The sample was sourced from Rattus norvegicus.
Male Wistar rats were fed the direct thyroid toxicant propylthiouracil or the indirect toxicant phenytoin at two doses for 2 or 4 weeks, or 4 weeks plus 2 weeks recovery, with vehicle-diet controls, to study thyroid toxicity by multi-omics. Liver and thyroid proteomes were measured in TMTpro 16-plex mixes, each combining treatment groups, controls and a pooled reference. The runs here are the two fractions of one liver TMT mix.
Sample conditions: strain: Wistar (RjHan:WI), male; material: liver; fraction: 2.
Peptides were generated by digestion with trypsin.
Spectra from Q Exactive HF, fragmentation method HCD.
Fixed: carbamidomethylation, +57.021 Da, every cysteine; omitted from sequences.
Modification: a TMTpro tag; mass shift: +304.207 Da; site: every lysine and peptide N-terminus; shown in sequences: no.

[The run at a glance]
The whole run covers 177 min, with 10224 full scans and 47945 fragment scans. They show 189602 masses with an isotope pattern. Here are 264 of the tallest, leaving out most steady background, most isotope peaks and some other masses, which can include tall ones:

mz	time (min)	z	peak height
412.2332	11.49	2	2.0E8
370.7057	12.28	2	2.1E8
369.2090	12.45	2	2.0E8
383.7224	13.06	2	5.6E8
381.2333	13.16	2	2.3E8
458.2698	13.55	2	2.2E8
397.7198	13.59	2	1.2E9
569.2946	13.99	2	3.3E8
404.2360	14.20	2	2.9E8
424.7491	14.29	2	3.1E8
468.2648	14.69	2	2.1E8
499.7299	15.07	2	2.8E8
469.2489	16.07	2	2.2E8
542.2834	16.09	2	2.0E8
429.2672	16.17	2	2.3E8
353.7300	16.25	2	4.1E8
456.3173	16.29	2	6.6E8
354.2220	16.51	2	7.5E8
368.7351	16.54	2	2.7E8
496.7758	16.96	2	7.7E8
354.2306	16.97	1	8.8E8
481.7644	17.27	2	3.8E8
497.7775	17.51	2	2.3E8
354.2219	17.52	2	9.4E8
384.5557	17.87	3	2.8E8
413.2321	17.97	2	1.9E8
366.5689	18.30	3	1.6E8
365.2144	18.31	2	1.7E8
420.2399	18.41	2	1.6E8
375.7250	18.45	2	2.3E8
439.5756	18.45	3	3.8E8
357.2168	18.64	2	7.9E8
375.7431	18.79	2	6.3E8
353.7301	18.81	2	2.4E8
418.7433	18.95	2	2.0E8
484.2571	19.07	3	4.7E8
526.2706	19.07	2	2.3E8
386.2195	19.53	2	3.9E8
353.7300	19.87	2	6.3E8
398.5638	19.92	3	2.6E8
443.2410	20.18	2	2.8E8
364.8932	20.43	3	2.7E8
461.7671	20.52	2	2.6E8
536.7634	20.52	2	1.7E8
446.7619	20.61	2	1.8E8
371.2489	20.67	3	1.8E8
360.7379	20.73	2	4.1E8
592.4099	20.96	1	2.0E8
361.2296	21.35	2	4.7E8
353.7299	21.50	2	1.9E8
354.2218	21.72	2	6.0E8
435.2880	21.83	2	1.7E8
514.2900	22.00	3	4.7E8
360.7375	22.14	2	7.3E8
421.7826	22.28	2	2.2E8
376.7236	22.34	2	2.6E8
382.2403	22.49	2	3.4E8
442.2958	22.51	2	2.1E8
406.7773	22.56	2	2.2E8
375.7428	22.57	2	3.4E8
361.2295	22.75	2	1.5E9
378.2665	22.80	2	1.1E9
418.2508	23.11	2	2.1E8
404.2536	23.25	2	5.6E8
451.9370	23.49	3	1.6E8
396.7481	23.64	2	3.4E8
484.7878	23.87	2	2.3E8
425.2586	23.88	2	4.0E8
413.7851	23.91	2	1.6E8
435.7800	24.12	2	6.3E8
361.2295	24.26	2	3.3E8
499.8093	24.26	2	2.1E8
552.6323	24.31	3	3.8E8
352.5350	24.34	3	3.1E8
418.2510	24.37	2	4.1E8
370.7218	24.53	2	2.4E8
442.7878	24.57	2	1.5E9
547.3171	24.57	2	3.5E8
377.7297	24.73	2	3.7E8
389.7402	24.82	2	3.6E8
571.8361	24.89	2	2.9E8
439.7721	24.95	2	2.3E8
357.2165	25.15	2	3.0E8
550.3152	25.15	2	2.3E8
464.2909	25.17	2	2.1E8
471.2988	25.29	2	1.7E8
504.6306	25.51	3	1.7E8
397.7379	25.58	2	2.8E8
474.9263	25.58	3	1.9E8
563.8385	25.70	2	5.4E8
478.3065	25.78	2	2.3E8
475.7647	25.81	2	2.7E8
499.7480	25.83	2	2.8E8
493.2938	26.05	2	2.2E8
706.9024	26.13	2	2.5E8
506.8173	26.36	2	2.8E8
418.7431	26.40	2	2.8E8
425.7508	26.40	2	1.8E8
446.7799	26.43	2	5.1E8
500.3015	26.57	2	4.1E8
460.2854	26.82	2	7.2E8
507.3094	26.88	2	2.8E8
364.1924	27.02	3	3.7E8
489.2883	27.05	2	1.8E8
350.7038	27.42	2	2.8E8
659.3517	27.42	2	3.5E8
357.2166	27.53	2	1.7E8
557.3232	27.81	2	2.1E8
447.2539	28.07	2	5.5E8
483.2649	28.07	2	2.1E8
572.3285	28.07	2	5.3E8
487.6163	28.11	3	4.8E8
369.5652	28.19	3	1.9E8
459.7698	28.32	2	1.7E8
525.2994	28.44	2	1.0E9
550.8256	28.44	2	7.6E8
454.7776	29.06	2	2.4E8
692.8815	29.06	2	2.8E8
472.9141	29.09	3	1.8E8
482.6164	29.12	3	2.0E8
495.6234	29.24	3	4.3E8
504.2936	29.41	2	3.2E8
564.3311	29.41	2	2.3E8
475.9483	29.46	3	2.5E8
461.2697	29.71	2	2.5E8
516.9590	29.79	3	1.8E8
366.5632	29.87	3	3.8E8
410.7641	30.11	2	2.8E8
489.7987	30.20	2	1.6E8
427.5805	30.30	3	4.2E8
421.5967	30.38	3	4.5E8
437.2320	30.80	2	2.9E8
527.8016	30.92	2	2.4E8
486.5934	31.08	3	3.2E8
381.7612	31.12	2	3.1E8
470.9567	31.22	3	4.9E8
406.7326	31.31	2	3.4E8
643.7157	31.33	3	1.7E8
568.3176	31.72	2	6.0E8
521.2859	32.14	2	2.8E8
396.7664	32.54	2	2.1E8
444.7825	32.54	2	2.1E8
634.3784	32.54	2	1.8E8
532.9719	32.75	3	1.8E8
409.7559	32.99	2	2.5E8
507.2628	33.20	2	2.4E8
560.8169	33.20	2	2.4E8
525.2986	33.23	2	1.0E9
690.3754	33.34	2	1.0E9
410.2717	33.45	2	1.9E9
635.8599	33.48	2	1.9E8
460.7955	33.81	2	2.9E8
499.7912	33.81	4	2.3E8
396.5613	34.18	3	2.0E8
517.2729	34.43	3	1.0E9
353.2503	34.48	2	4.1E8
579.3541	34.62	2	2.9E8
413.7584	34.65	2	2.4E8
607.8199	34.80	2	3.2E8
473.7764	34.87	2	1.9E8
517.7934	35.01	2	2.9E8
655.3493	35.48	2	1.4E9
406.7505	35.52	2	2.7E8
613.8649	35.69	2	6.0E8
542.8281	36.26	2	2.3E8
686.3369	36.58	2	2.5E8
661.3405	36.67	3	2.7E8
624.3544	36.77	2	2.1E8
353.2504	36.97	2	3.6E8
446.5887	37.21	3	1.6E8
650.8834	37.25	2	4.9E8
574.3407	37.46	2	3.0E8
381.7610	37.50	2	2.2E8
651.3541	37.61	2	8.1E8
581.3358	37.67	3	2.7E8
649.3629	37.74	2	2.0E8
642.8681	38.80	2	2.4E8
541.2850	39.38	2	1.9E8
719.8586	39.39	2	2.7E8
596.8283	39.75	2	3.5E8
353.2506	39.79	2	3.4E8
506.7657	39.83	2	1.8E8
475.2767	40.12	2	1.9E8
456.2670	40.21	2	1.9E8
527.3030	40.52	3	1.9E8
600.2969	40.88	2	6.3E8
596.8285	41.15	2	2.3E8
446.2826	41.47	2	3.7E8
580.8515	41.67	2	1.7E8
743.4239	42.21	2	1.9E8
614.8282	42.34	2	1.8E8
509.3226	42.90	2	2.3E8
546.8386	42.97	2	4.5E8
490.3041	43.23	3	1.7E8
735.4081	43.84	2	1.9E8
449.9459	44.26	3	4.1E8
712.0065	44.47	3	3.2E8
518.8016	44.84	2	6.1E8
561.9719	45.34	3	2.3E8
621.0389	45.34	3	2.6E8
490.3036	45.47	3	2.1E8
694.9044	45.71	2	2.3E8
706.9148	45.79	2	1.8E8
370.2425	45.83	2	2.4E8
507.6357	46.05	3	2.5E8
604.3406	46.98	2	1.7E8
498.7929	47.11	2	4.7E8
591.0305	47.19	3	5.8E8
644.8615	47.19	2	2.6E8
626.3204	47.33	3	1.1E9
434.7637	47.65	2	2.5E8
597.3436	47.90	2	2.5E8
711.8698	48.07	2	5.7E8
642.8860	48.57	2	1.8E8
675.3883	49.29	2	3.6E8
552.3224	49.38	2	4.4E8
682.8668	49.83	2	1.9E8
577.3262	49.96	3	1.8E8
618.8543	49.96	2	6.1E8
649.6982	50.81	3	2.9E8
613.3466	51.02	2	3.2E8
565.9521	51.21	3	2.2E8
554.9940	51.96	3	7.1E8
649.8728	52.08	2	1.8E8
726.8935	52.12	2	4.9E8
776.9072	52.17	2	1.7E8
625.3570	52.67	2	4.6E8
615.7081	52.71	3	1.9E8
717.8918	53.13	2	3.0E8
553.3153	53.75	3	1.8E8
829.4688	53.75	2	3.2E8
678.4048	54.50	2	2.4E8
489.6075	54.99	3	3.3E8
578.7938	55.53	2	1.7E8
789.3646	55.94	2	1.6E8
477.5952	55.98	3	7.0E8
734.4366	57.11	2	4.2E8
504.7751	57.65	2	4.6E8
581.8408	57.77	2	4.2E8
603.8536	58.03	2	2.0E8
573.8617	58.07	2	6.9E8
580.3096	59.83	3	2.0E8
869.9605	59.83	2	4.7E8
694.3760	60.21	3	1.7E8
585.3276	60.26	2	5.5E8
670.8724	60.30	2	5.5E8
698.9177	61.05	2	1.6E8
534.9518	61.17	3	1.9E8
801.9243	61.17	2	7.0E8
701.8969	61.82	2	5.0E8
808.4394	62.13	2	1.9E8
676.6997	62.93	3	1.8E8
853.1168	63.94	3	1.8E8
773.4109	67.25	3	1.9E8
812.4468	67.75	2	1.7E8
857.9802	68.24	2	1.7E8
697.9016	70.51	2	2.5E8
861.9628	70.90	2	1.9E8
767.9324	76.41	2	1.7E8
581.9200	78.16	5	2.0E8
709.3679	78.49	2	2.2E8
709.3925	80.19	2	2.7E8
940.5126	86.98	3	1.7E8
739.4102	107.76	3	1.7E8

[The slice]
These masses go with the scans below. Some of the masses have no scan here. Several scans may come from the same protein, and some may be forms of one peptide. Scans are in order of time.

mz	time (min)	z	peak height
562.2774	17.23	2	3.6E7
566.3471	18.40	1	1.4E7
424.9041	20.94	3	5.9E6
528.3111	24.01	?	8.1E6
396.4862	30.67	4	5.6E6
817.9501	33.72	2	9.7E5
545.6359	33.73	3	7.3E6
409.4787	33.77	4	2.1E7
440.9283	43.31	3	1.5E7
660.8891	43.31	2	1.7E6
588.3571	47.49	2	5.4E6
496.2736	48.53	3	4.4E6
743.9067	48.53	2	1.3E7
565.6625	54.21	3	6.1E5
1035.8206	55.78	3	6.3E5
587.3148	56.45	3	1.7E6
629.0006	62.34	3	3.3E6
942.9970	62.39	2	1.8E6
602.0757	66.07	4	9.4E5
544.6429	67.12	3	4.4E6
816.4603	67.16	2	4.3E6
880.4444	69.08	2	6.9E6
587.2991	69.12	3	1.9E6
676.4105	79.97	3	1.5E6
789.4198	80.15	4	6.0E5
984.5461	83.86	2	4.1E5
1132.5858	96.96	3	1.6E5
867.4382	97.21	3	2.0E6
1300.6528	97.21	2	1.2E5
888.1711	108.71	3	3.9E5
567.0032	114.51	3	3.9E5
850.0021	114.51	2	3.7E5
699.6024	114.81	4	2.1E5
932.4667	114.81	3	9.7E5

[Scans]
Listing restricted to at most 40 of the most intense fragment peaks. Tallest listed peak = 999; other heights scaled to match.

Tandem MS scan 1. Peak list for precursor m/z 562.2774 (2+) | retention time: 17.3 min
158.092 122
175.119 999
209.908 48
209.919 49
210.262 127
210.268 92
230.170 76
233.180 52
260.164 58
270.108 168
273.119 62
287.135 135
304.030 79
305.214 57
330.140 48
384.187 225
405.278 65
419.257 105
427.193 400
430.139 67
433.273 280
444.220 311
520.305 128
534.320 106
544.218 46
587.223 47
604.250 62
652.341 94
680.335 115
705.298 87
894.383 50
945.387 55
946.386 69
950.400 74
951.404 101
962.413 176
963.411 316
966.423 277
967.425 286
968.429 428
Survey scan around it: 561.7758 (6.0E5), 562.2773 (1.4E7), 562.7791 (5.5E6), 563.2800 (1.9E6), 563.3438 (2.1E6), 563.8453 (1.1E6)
Ranking:
  NTCPGDR - high, 99%
Peak assignments:
* 158.092 = y1-NH3
* 175.119 = y1
* 270.108 = int. PGD
* 273.119 = y2-NH3
* 305.214 = intact tag
* 330.140 = y3-NH3
* 419.257 = b1
* 427.193 = y4-NH3
* 430.139 = int. CPGD
* 444.220 = y4
* 520.305 = b2
* 587.223 = y5-NH3
* 604.250 = y5
* 652.341 = a3
* 680.335 = b3
* 705.298 = y6

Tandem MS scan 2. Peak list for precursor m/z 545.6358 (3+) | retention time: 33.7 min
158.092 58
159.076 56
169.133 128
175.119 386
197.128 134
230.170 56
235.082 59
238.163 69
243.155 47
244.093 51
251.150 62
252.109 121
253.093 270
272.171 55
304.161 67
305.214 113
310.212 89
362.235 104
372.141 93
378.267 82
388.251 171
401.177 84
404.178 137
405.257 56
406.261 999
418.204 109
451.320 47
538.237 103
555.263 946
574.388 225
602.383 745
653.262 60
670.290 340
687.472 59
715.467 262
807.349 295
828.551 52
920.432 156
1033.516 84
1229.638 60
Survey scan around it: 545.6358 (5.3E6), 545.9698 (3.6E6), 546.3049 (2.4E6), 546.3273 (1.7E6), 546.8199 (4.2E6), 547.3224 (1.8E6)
Ranking:
  TPVLLHDHNER - high, 99%
Peak assignments:
* 158.092 = y1-NH3
* 169.133 = int. PV-CO
* 175.119 = y1
* 197.128 = int. PV
* 244.093 = int. NE
* 251.150 = int. LH
* 252.109 = int. HN
* 253.093 = int. HD
* 304.161 = y2
* 305.214 = intact tag
* 310.212 = int. PVL
* 378.267 = a1
* 401.177 = y3-NH3
* 404.178 = y6(2+)
* 406.261 = b1
* 418.204 = y3
* 538.237 = y4-NH3
* 555.263 = y4
* 574.388 = a3
* 602.383 = b3
* 653.262 = y5-NH3
* 670.290 = y5
* 687.472 = a4
* 715.467 = b4
* 807.349 = y6
* 828.551 = b5
* 920.432 = y7
* 1033.516 = y8
* 1229.638 = y10

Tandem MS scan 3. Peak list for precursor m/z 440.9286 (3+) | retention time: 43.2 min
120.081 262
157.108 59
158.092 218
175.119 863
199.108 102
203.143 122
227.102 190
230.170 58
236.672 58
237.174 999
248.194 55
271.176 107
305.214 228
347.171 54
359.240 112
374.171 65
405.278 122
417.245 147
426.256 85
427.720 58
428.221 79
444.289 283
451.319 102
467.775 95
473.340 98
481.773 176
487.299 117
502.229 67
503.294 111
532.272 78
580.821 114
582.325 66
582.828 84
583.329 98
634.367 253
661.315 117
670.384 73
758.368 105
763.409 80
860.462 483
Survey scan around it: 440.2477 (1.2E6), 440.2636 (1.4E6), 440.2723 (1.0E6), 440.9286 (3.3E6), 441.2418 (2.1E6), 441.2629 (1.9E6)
Ranking:
  RPEFQALR - high, 99%
Peak assignments:
* 120.081 = imm F
* 157.108 = y1-H2O
* 158.092 = y1-NH3
* 175.119 = y1
* 199.108 = int. PE-CO
* 227.102 = int. PE
* 271.176 = y2-NH3
* 305.214 = intact tag
* 347.171 = int. FQA
* 359.240 = y3
* 374.171 = int. PEF
* 481.773 = b5(2+)
* 487.299 = y4
* 502.229 = int. PEFQ
* 634.367 = y5
* 670.384 = b3-NH3
* 763.409 = y6
* 860.462 = y7

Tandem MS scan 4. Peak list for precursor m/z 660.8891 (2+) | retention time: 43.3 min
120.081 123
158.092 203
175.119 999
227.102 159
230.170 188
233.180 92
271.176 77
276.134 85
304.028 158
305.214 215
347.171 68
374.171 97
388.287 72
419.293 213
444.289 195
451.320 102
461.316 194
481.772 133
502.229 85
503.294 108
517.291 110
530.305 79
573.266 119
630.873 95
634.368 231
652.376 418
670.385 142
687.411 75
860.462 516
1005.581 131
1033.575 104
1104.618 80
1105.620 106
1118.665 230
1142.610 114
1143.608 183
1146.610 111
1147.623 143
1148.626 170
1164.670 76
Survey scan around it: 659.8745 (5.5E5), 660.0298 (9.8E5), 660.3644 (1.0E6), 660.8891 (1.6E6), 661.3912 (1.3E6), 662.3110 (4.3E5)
The same neutral mass as scan 3, in a different charge state and at about the same time. Recurring here: that scan's b5(2+), y1, y5 and y7.
Ranking:
  RPEFQALR - high, 99%
Peak assignments:
* 120.081 = imm F
* 158.092 = y1-NH3
* 175.119 = y1
* 227.102 = int. PE
* 271.176 = y2-NH3
* 276.134 = int. FQ
* 305.214 = intact tag
* 347.171 = int. FQA
* 374.171 = int. PEF
* 461.316 = b1
* 481.772 = b5(2+)
* 502.229 = int. PEFQ
* 517.291 = b6(2+)
* 573.266 = int. PEFQA
* 634.368 = y5
* 652.376 = p-NH3(2+)
* 670.385 = b3-NH3
* 687.411 = b3
* 860.462 = y7
* 1005.581 = a6
* 1033.575 = b6

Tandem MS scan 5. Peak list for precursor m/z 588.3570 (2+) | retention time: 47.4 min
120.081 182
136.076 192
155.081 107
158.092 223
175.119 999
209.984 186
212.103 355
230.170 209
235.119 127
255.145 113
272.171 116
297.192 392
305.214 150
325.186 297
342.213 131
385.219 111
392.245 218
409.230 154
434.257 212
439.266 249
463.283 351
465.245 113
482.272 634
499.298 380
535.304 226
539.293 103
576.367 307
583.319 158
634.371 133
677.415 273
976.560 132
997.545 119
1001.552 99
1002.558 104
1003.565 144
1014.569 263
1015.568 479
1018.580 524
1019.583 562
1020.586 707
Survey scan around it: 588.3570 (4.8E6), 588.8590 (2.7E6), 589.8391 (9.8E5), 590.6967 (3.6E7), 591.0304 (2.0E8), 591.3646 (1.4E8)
Ranking:
  SAITPGGLR - high, 99%
Peak assignments:
* 158.092 = y1-NH3
* 175.119 = y1
* 212.103 = int. PGG
* 305.214 = intact tag
* 325.186 = int. PGGL
* 385.219 = y4-NH3
* 392.245 = b1
* 463.283 = b2
* 482.272 = y5-NH3
* 499.298 = y5
* 576.367 = b3
* 583.319 = y6-NH3
* 677.415 = b4

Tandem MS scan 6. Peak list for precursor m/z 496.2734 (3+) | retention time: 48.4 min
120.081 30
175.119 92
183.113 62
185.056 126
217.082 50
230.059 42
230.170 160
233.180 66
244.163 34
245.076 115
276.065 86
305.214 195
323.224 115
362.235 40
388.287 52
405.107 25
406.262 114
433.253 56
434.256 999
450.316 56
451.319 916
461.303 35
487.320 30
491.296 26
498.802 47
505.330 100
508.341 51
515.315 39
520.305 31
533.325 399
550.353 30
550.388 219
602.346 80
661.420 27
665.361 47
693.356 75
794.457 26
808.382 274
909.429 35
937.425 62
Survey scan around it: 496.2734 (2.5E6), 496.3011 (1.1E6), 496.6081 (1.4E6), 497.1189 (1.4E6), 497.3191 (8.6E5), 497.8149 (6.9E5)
Ranking:
  EVCDEVK - high, 99%
Peak assignments:
* 217.082 = int. DE-CO
* 245.076 = int. DE
* 276.065 = int. CD
* 305.214 = intact tag
* 405.107 = int. CDE
* 406.262 = a1
* 434.256 = b1
* 451.319 = y1
* 505.330 = a2
* 515.315 = b2-H2O
* 533.325 = b2
* 550.388 = y2
* 661.420 = y3-H2O
* 665.361 = a3
* 693.356 = b3
* 794.457 = y4
* 808.382 = b4
* 909.429 = a5
* 937.425 = b5

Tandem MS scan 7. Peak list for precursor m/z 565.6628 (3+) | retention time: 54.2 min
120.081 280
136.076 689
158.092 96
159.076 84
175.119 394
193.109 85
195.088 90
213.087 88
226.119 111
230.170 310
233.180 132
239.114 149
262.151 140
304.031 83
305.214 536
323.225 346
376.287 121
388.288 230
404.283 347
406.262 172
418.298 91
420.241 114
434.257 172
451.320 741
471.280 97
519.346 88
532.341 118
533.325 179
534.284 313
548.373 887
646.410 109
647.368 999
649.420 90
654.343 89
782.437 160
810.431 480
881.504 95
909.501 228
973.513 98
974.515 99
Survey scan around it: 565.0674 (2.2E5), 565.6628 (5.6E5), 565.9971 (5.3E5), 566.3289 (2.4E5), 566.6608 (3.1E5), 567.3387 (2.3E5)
Ranking:
  VQDYVHTPK - high, 99%
Peak assignments:
* 136.076 = imm Y
* 239.114 = int. HT
* 305.214 = intact tag
* 376.287 = a1
* 404.283 = b1
* 451.320 = y1
* 532.341 = b2
* 548.373 = y2
* 647.368 = b3
* 649.420 = y3
* 782.437 = a4
* 810.431 = b4
* 881.504 = a5
* 909.501 = b5

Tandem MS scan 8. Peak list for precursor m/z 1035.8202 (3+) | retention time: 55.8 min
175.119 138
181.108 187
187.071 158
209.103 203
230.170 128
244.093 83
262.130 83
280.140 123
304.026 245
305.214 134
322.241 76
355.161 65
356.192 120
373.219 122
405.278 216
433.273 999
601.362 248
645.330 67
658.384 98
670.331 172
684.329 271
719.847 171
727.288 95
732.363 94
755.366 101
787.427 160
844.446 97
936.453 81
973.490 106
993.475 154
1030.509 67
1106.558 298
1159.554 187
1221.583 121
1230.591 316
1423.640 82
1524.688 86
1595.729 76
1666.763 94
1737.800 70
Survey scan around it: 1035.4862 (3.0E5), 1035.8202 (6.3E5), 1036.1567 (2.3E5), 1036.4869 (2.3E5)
Ranking:
  QPAGEGEGEAHAAATSDDLGGFSGGGTPTR isolated at M+1 - high, 99%
Peak assignments:
* 175.119 = y1
* 181.108 = int. AH-CO
* 187.071 = int. GE
* 209.103 = int. AH
* 244.093 = int. GEG
* 280.140 = int. AHA
* 305.214 = intact tag
* 355.161 = int. PAGE
* 356.192 = y3-NH3
* 373.219 = y3
* 405.278 = a1
* 433.273 = b1
* 601.362 = b3
* 645.330 = y7
* 658.384 = b4
* 684.329 = b11(2+)
* 719.847 = b12(2+)
* 732.363 = y8
* 755.366 = b13(2+)
* 787.427 = b5
* 844.446 = b6
* 936.453 = y10
* 973.490 = b7
* 993.475 = y11
* 1030.509 = b8
* 1106.558 = y12
* 1159.554 = b9
* 1221.583 = y13
* 1230.591 = b10
* 1423.640 = y15
* 1524.688 = y16
* 1595.729 = y17
* 1666.763 = y18
* 1737.800 = y19

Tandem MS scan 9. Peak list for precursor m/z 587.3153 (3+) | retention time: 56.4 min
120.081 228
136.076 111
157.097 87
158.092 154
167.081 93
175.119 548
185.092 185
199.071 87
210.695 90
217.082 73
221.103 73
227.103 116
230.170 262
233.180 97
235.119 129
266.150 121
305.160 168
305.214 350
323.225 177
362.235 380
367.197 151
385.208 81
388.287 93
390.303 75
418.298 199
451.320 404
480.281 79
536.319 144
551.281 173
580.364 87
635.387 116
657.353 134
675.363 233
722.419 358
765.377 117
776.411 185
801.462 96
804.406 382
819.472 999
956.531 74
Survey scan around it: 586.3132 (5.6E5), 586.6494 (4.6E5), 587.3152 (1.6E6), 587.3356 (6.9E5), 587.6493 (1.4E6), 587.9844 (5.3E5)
Ranking:
  GPESEHPSVTLFR - high, 99%
Peak assignments:
* 120.081 = imm F
* 157.097 = int. PS-CO
* 158.092 = y1-NH3
* 167.081 = int. PS-H2O
* 175.119 = y1
* 185.092 = int. PS
* 199.071 = int. ES-H2O
* 217.082 = int. ES
* 227.103 = int. PE
* 235.119 = int. HP
* 305.160 = y2-NH3
* 305.214 = intact tag
* 362.235 = b1
* 385.208 = int. PSVT
* 536.319 = y4
* 635.387 = y5
* 657.353 = b4-H2O
* 675.363 = b4
* 722.419 = y6
* 776.411 = a5
* 801.462 = y7-H2O
* 804.406 = b5
* 819.472 = y7
* 956.531 = y8

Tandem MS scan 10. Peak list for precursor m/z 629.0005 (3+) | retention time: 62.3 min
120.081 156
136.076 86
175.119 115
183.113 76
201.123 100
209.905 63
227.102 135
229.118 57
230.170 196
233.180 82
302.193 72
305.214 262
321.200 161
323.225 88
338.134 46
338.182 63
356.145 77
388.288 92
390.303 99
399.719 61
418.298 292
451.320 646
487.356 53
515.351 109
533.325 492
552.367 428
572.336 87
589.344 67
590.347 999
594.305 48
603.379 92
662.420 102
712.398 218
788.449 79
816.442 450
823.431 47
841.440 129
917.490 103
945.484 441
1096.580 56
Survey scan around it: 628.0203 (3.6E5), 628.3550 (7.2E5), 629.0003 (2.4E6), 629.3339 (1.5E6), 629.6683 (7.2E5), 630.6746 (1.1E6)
Ranking:
  LDGPEEVECTK - high, 99%
Peak assignments:
* 201.123 = int. EV-CO
* 227.102 = int. PE
* 229.118 = int. EV
* 305.214 = intact tag
* 338.134 = int. PEE-H2O
* 356.145 = int. PEE
* 390.303 = a1
* 418.298 = b1
* 451.320 = y1
* 533.325 = b2
* 552.367 = y2
* 572.336 = b3-H2O
* 590.347 = b3
* 712.398 = y3
* 788.449 = a5
* 816.442 = b5
* 823.431 = y4-H2O
* 841.440 = y4
* 917.490 = a6
* 945.484 = b6

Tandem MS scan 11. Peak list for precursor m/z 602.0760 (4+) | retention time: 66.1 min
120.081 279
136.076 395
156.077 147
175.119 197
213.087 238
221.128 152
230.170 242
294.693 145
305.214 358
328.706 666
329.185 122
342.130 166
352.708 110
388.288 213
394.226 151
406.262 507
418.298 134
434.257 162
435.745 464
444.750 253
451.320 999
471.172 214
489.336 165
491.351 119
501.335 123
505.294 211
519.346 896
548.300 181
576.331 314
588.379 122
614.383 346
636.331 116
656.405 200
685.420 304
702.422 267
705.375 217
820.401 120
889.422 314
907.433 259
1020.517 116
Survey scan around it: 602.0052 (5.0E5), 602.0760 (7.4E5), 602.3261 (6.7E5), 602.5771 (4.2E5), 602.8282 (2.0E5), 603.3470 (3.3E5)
Ranking:
  TIHMTFVPDEEVGGHK - high, 99%
Peak assignments:
* 120.081 = imm F
* 213.087 = int. PD
* 294.693 = y2(2+)
* 305.214 = intact tag
* 328.706 = b3(2+)
* 342.130 = int. PDE
* 394.226 = b4(2+)
* 406.262 = b1
* 435.745 = b5-H2O(2+)
* 444.750 = b5(2+)
* 451.320 = y1
* 471.172 = int. PDEE
* 491.351 = a2
* 501.335 = b2-H2O
* 519.346 = b2
* 588.379 = y2
* 636.331 = y9(2+)
* 656.405 = b3
* 702.422 = y4

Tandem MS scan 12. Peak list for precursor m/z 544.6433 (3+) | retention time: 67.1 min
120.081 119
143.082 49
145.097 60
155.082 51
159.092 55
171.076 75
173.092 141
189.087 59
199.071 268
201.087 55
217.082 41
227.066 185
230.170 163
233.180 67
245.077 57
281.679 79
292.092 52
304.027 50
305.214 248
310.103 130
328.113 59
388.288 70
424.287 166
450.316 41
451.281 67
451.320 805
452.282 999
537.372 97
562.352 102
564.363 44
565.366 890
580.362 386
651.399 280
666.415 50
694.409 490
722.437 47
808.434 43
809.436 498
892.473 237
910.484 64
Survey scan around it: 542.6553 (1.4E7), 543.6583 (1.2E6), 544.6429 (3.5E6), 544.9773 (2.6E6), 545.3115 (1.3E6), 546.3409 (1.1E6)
Ranking:
  FIEDTAAEK - high, 99%
Peak assignments:
* 120.081 = imm F
* 143.082 = int. AA
* 145.097 = int. TA-CO
* 155.082 = int. TA-H2O
* 173.092 = int. TA
* 189.087 = int. DT-CO
* 199.071 = int. DT-H2O
* 201.087 = int. AE
* 217.082 = int. DT
* 227.066 = int. ED-H2O
* 245.077 = int. ED
* 281.679 = y2-H2O(2+)
* 305.214 = intact tag
* 424.287 = a1
* 451.320 = y1
* 452.282 = b1
* 537.372 = a2
* 562.352 = y2-H2O
* 565.366 = b2
* 580.362 = y2
* 651.399 = y3
* 666.415 = a3
* 694.409 = b3
* 722.437 = y4
* 809.436 = b4
* 892.473 = b5-H2O
* 910.484 = b5

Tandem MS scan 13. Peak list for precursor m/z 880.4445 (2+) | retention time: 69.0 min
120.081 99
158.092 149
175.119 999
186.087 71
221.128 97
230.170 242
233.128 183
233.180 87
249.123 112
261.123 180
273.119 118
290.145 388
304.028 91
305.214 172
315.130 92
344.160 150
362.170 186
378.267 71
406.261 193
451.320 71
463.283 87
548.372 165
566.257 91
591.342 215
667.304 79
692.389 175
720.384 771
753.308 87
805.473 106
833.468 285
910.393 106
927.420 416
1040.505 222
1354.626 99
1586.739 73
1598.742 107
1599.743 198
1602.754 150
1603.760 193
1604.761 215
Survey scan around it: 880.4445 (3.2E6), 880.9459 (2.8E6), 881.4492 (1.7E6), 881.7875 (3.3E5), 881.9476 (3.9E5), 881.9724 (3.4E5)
Ranking:
  TGQEIPYTFEDR - high, 99%
Peak assignments:
* 120.081 = imm F
* 158.092 = y1-NH3
* 175.119 = y1
* 186.087 = int. GQ
* 221.128 = int. TF-CO
* 233.128 = int. PY-CO
* 249.123 = int. TF
* 261.123 = int. PY
* 273.119 = y2-NH3
* 290.145 = y2
* 305.214 = intact tag
* 315.130 = int. GQE
* 344.160 = int. PYT-H2O
* 362.170 = int. PYT
* 378.267 = a1
* 406.261 = b1
* 463.283 = b2
* 566.257 = y4
* 591.342 = b3
* 667.304 = y5
* 692.389 = a4
* 720.384 = b4
* 753.308 = int. PYTFED
* 805.473 = a5
* 833.468 = b5
* 910.393 = y7-NH3
* 927.420 = y7
* 1040.505 = y8
* 1354.626 = y11

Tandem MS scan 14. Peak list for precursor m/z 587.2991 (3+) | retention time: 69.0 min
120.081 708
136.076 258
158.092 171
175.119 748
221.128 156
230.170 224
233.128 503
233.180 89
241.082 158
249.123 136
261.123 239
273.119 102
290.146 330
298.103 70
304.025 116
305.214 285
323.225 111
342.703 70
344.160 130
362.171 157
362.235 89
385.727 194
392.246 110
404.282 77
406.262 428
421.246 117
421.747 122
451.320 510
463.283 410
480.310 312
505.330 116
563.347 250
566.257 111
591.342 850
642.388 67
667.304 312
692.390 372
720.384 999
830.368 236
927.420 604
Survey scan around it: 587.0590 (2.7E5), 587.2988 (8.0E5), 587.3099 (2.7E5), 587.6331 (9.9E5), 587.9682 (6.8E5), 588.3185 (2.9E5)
Same neutral mass as scan 13, in a different charge state and at about the same time. The peaks in common include that scan's b2, b3, b4, y1, y2, y4, y5 and y7.
Ranking:
  TGQEIPYTFEDR - high, 99%
Peak assignments:
* 120.081 = imm F
* 136.076 = imm Y
* 158.092 = y1-NH3
* 175.119 = y1
* 221.128 = int. TF-CO
* 233.128 = int. PY-CO
* 249.123 = int. TF
* 261.123 = int. PY
* 273.119 = y2-NH3
* 290.146 = y2
* 305.214 = intact tag
* 344.160 = int. PYT-H2O
* 362.171 = int. PYT
* 406.262 = b1
* 463.283 = b2
* 563.347 = a3
* 566.257 = y4
* 591.342 = b3
* 667.304 = y5
* 692.390 = a4
* 720.384 = b4
* 830.368 = y6
* 927.420 = y7

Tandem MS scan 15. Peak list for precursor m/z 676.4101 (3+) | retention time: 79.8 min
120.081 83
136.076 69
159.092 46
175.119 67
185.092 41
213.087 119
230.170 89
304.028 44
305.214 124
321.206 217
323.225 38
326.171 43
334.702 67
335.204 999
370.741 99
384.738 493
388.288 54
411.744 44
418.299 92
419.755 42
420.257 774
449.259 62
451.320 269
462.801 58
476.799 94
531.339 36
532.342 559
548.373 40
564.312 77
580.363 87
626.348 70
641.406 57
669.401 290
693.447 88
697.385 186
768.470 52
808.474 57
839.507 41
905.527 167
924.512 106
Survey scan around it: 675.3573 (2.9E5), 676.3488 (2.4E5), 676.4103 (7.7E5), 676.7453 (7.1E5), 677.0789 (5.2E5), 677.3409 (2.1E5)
Ranking:
  LNHVAIAVPDLEK - high, 99%
Peak assignments:
* 185.092 = int. PD-CO
* 213.087 = int. PD
* 305.214 = intact tag
* 326.171 = int. PDL
* 335.204 = b3(2+)
* 384.738 = b4(2+)
* 411.744 = b5-NH3(2+)
* 418.299 = b1
* 420.257 = b5(2+)
* 451.320 = y1
* 476.799 = b6(2+)
* 532.342 = b2
* 580.363 = y2
* 641.406 = a3
* 669.401 = b3
* 693.447 = y3
* 768.470 = b4
* 808.474 = y4
* 839.507 = b5
* 905.527 = y5

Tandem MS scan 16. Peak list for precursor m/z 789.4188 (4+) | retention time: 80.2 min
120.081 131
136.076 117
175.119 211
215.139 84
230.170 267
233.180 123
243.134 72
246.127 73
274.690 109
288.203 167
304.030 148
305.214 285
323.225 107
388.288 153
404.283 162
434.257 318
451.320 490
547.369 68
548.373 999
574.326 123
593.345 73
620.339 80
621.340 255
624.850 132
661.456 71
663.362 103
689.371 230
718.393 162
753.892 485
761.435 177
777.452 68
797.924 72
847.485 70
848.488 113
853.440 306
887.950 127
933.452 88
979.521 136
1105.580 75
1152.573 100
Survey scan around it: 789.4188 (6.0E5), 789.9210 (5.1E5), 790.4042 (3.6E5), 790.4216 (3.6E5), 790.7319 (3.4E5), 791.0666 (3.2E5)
Ranking:
  KCSYTEEAQCIDGTIEIPK - high, 99%
Peak assignments:
* 136.076 = imm Y
* 215.139 = int. TI
* 243.134 = int. IE
* 274.690 = y2(2+)
* 305.214 = intact tag
* 451.320 = y1
* 548.373 = y2
* 574.326 = b4(2+)
* 624.850 = b5(2+)
* 661.456 = y3
* 689.371 = b6(2+)
* 753.892 = b7(2+)
* 853.440 = b9(2+)
* 933.452 = b10(2+)

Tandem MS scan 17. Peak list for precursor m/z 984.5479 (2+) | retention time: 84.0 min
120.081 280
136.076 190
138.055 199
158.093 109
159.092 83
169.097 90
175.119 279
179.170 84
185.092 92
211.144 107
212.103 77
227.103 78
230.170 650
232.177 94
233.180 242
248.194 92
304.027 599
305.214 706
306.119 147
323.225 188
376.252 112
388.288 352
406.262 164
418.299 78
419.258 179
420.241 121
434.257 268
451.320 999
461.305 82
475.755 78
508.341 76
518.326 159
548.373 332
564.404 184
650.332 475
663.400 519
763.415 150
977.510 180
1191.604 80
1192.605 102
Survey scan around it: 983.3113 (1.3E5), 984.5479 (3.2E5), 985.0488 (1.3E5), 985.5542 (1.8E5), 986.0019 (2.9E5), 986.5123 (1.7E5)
Ranking:
  ETDIVDVDIPDK isolated at M+1 - high, 99%
Peak assignments:
* 305.214 = intact tag
* 406.262 = a1
* 434.257 = b1
* 451.320 = y1
* 650.332 = b3
* 663.400 = y3
* 763.415 = b4
* 977.510 = b6
* 1191.604 = b8
* 1192.605 = b8 iso1

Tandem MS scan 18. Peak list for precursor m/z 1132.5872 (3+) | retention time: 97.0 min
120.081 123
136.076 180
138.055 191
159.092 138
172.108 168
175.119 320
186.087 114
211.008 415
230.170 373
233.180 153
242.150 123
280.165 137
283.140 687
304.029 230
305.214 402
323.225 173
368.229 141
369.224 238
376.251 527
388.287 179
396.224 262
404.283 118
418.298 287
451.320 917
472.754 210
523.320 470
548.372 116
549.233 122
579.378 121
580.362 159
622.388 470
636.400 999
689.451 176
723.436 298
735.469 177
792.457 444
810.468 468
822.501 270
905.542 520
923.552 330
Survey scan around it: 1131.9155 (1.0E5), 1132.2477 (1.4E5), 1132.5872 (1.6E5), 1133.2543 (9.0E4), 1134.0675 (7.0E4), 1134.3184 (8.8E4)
Ranking:
  AFVTSLPGQLQYECSGQGDDLSVGQK isolated at M+3 - fairly high, 90%
Peak assignments:
* 120.081 = imm F
* 136.076 = imm Y
* 186.087 = int. GQ
* 242.150 = int. QL
* 283.140 = int. PGQ
* 305.214 = intact tag
* 376.251 = b1
* 396.224 = int. LPGQ
* 451.320 = y1
* 523.320 = b2
* 579.378 = y2
* 622.388 = b3
* 636.400 = y3
* 723.436 = b4
* 735.469 = y4
* 792.457 = b5-H2O
* 810.468 = b5
* 822.501 = y5
* 905.542 = b6-H2O
* 923.552 = b6

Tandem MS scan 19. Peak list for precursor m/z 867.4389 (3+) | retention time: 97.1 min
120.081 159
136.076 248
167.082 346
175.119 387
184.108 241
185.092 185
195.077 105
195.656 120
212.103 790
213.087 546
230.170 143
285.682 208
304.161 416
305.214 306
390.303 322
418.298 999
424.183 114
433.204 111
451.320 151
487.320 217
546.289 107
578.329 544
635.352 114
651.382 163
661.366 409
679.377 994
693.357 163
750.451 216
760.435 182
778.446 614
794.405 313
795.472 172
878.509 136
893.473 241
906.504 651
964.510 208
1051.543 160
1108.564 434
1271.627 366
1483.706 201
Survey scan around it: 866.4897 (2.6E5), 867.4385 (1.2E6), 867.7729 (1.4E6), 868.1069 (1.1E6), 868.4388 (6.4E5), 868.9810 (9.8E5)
Ranking:
  ICTVQPNPDYGSAVTFLEER - high, 99%
Peak assignments:
* 120.081 = imm F
* 136.076 = imm Y
* 175.119 = y1
* 184.108 = int. PN-CO
* 185.092 = int. PD-CO
* 212.103 = int. PN
* 213.087 = int. PD
* 304.161 = y2
* 305.214 = intact tag
* 390.303 = a1
* 418.298 = b1
* 424.183 = int. PNPD
* 433.204 = y3
* 546.289 = y4
* 578.329 = b2
* 651.382 = a3
* 661.366 = b3-H2O
* 679.377 = b3
* 693.357 = y5
* 750.451 = a4
* 760.435 = b4-H2O
* 778.446 = b4
* 794.405 = y6
* 878.509 = a5
* 893.473 = y7
* 906.504 = b5
* 964.510 = y8
* 1051.543 = y9
* 1108.564 = y10
* 1271.627 = y11
* 1483.706 = y13

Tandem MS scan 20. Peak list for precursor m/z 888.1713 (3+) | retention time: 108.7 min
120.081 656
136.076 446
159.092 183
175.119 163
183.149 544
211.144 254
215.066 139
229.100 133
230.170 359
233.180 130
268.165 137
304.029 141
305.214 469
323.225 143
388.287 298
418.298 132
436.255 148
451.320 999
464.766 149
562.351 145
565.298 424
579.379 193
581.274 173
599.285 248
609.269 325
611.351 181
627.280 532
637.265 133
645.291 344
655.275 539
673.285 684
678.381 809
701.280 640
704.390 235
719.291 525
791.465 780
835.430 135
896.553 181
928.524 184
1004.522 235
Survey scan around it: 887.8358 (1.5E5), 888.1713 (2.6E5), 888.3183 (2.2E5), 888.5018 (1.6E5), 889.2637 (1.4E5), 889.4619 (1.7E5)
Ranking:
  MELLHPLGSDSPIAGFLQK isolated at M+1 - fairly high, 90%
Peak assignments:
* 120.081 = imm F
* 268.165 = int. PLG
* 305.214 = intact tag
* 436.255 = b1
* 451.320 = y1
* 464.766 = b5(2+)
* 562.351 = y2-NH3
* 565.298 = b2
* 579.379 = y2
* 678.381 = b3
* 791.465 = b4
* 896.553 = y5
* 928.524 = b5

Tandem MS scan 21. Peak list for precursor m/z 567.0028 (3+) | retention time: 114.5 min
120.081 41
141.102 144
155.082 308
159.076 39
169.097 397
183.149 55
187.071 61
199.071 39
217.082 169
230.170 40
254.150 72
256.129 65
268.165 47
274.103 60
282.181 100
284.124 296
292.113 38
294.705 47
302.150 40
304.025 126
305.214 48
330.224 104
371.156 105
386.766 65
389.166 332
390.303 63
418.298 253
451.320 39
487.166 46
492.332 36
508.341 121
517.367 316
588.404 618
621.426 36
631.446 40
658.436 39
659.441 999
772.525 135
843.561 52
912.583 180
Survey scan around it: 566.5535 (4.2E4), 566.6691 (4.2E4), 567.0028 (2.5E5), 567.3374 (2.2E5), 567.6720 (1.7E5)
Ranking:
  LVAALASVPALPGES - high, 99%
Peak assignments:
* 141.102 = int. PA-CO
* 155.082 = int. PG
* 159.076 = int. AS
* 169.097 = int. PA
* 187.071 = int. GE
* 217.082 = y2-H2O
* 268.165 = int. VPA
* 274.103 = y3-H2O
* 282.181 = int. PAL
* 284.124 = int. PGE
* 292.113 = y3
* 305.214 = intact tag
* 371.156 = y4-H2O
* 389.166 = y4
* 390.303 = a1
* 418.298 = b1
* 517.367 = b2
* 588.404 = b3
* 631.446 = a4
* 659.441 = b4
* 772.525 = b5
* 843.561 = b6
* 912.583 = b7-H2O

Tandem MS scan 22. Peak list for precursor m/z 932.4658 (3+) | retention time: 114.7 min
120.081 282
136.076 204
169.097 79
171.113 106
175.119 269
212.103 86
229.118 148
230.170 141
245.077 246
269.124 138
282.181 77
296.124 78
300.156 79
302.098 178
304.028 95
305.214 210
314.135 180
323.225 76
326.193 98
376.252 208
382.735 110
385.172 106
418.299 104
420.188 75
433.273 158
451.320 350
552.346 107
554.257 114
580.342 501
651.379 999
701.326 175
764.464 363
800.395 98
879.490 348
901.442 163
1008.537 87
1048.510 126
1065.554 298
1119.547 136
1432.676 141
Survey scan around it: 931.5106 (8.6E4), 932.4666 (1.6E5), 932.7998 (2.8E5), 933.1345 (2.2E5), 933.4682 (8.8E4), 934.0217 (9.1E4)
Ranking:
  AGFALDEGLANPTDAFTVFYSER - high, 99%
Peak assignments:
* 120.081 = imm F
* 136.076 = imm Y
* 171.113 = int. GL
* 175.119 = y1
* 212.103 = int. NP
* 229.118 = int. LD
* 245.077 = int. DE
* 296.124 = int. PTD-H2O
* 300.156 = int. ALD
* 302.098 = int. DEG
* 305.214 = intact tag
* 314.135 = int. PTD
* 376.252 = b1
* 385.172 = int. PTDA
* 433.273 = b2
* 552.346 = a3
* 554.257 = y4
* 580.342 = b3
* 651.379 = b4
* 701.326 = y5
* 764.464 = b5
* 800.395 = y6
* 879.490 = b6
* 901.442 = y7
* 1008.537 = b7
* 1048.510 = y8
* 1065.554 = b8
* 1119.547 = y9
* 1432.676 = y12

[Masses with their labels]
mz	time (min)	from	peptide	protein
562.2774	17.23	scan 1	NTCPGDR	Shmt2
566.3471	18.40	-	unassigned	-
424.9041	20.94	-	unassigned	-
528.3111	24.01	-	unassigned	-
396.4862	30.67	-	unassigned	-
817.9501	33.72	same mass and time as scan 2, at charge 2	TPVLLHDHNER	Acy1a (or a close relative)
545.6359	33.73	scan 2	TPVLLHDHNER	Acy1a (or a close relative)
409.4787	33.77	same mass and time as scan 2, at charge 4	TPVLLHDHNER	Acy1a (or a close relative)
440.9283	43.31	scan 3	RPEFQALR	Acy1a
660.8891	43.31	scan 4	RPEFQALR	Acy1a
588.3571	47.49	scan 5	SAITPGGLR	Shmt2
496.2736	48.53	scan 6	EVCDEVK	Shmt2
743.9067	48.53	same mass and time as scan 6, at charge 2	EVCDEVK	Shmt2
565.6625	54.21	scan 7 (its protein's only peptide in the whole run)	VQDYVHTPK	Abcc6 (rests on one peptide)
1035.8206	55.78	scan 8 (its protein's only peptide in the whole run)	QPAGEGEGEAHAAATSDDLGGFSGGGTPTR isolated at M+1	Abcc6 (rests on one peptide)
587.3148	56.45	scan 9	GPESEHPSVTLFR	Acy1a
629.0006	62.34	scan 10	LDGPEEVECTK	Apoh
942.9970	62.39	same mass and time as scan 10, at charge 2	LDGPEEVECTK	Apoh
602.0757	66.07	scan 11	TIHMTFVPDEEVGGHK	Acy1a
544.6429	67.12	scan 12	FIEDTAAEK	Acy1a
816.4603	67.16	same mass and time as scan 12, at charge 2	FIEDTAAEK	Acy1a
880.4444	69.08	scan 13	TGQEIPYTFEDR	Shmt2
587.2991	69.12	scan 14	TGQEIPYTFEDR	Shmt2
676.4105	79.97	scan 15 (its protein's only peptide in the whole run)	LNHVAIAVPDLEK	Mcee (rests on one peptide)
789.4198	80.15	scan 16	KCSYTEEAQCIDGTIEIPK	Apoh
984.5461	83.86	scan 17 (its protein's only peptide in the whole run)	ETDIVDVDIPDK isolated at M+1	Abcc6 (rests on one peptide)
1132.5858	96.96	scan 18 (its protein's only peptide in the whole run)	AFVTSLPGQLQYECSGQGDDLSVGQK isolated at M+3	Abcc6 (rests on one peptide)
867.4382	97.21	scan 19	ICTVQPNPDYGSAVTFLEER	Acy1a
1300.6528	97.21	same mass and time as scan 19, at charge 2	ICTVQPNPDYGSAVTFLEER	Acy1a
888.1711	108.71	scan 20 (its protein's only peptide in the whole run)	MELLHPLGSDSPIAGFLQK isolated at M+1	Mcee (rests on one peptide)
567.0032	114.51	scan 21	LVAALASVPALPGES	Acy1a (or a close relative)
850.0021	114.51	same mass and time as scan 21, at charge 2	LVAALASVPALPGES	Acy1a (or a close relative)
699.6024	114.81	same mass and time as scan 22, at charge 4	AGFALDEGLANPTDAFTVFYSER	Acy1a (or a close relative)
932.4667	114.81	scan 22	AGFALDEGLANPTDAFTVFYSER	Acy1a (or a close relative)

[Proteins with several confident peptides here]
- Scans 1, 5, 6, 13 and 14: 4 peptides of Serine hydroxymethyltransferase (Shmt2, A6HQW0). These scans cover residues 239-245, 303-314 and 410-425 of its 521 residues.
- Scans 2, 3, 4, 9, 11, 12, 19, 21 and 22: 8 peptides of Aminoacylase-1A (Acy1a, Q6AYS7). These scans cover residues 5-17, 22-41, 138-153, 161-191, 210-218, 368-378 and 394-408 of its 408 residues. 3 of the peptides could also come from a close relative.
- Scans 7, 8, 17 and 18: 4 peptides of ATP-binding cassette sub-family C member 6 (Abcc6, O88269). These scans cover residues 854-883, 1050-1061, 1235-1243 and 1381-1406 of its 1502 residues.
- Scans 10 and 16: 2 peptides of Beta-2-glycoprotein 1 (Apoh, P26644). These scans cover residues 192-202 and 258-276 of its 297 residues.
- Scans 15 and 20: 2 peptides of Methylmalonyl CoA epimerase (Mcee, A0A8I6AMQ5). These scans cover residues 110-122 and 158-176 of its 238 residues.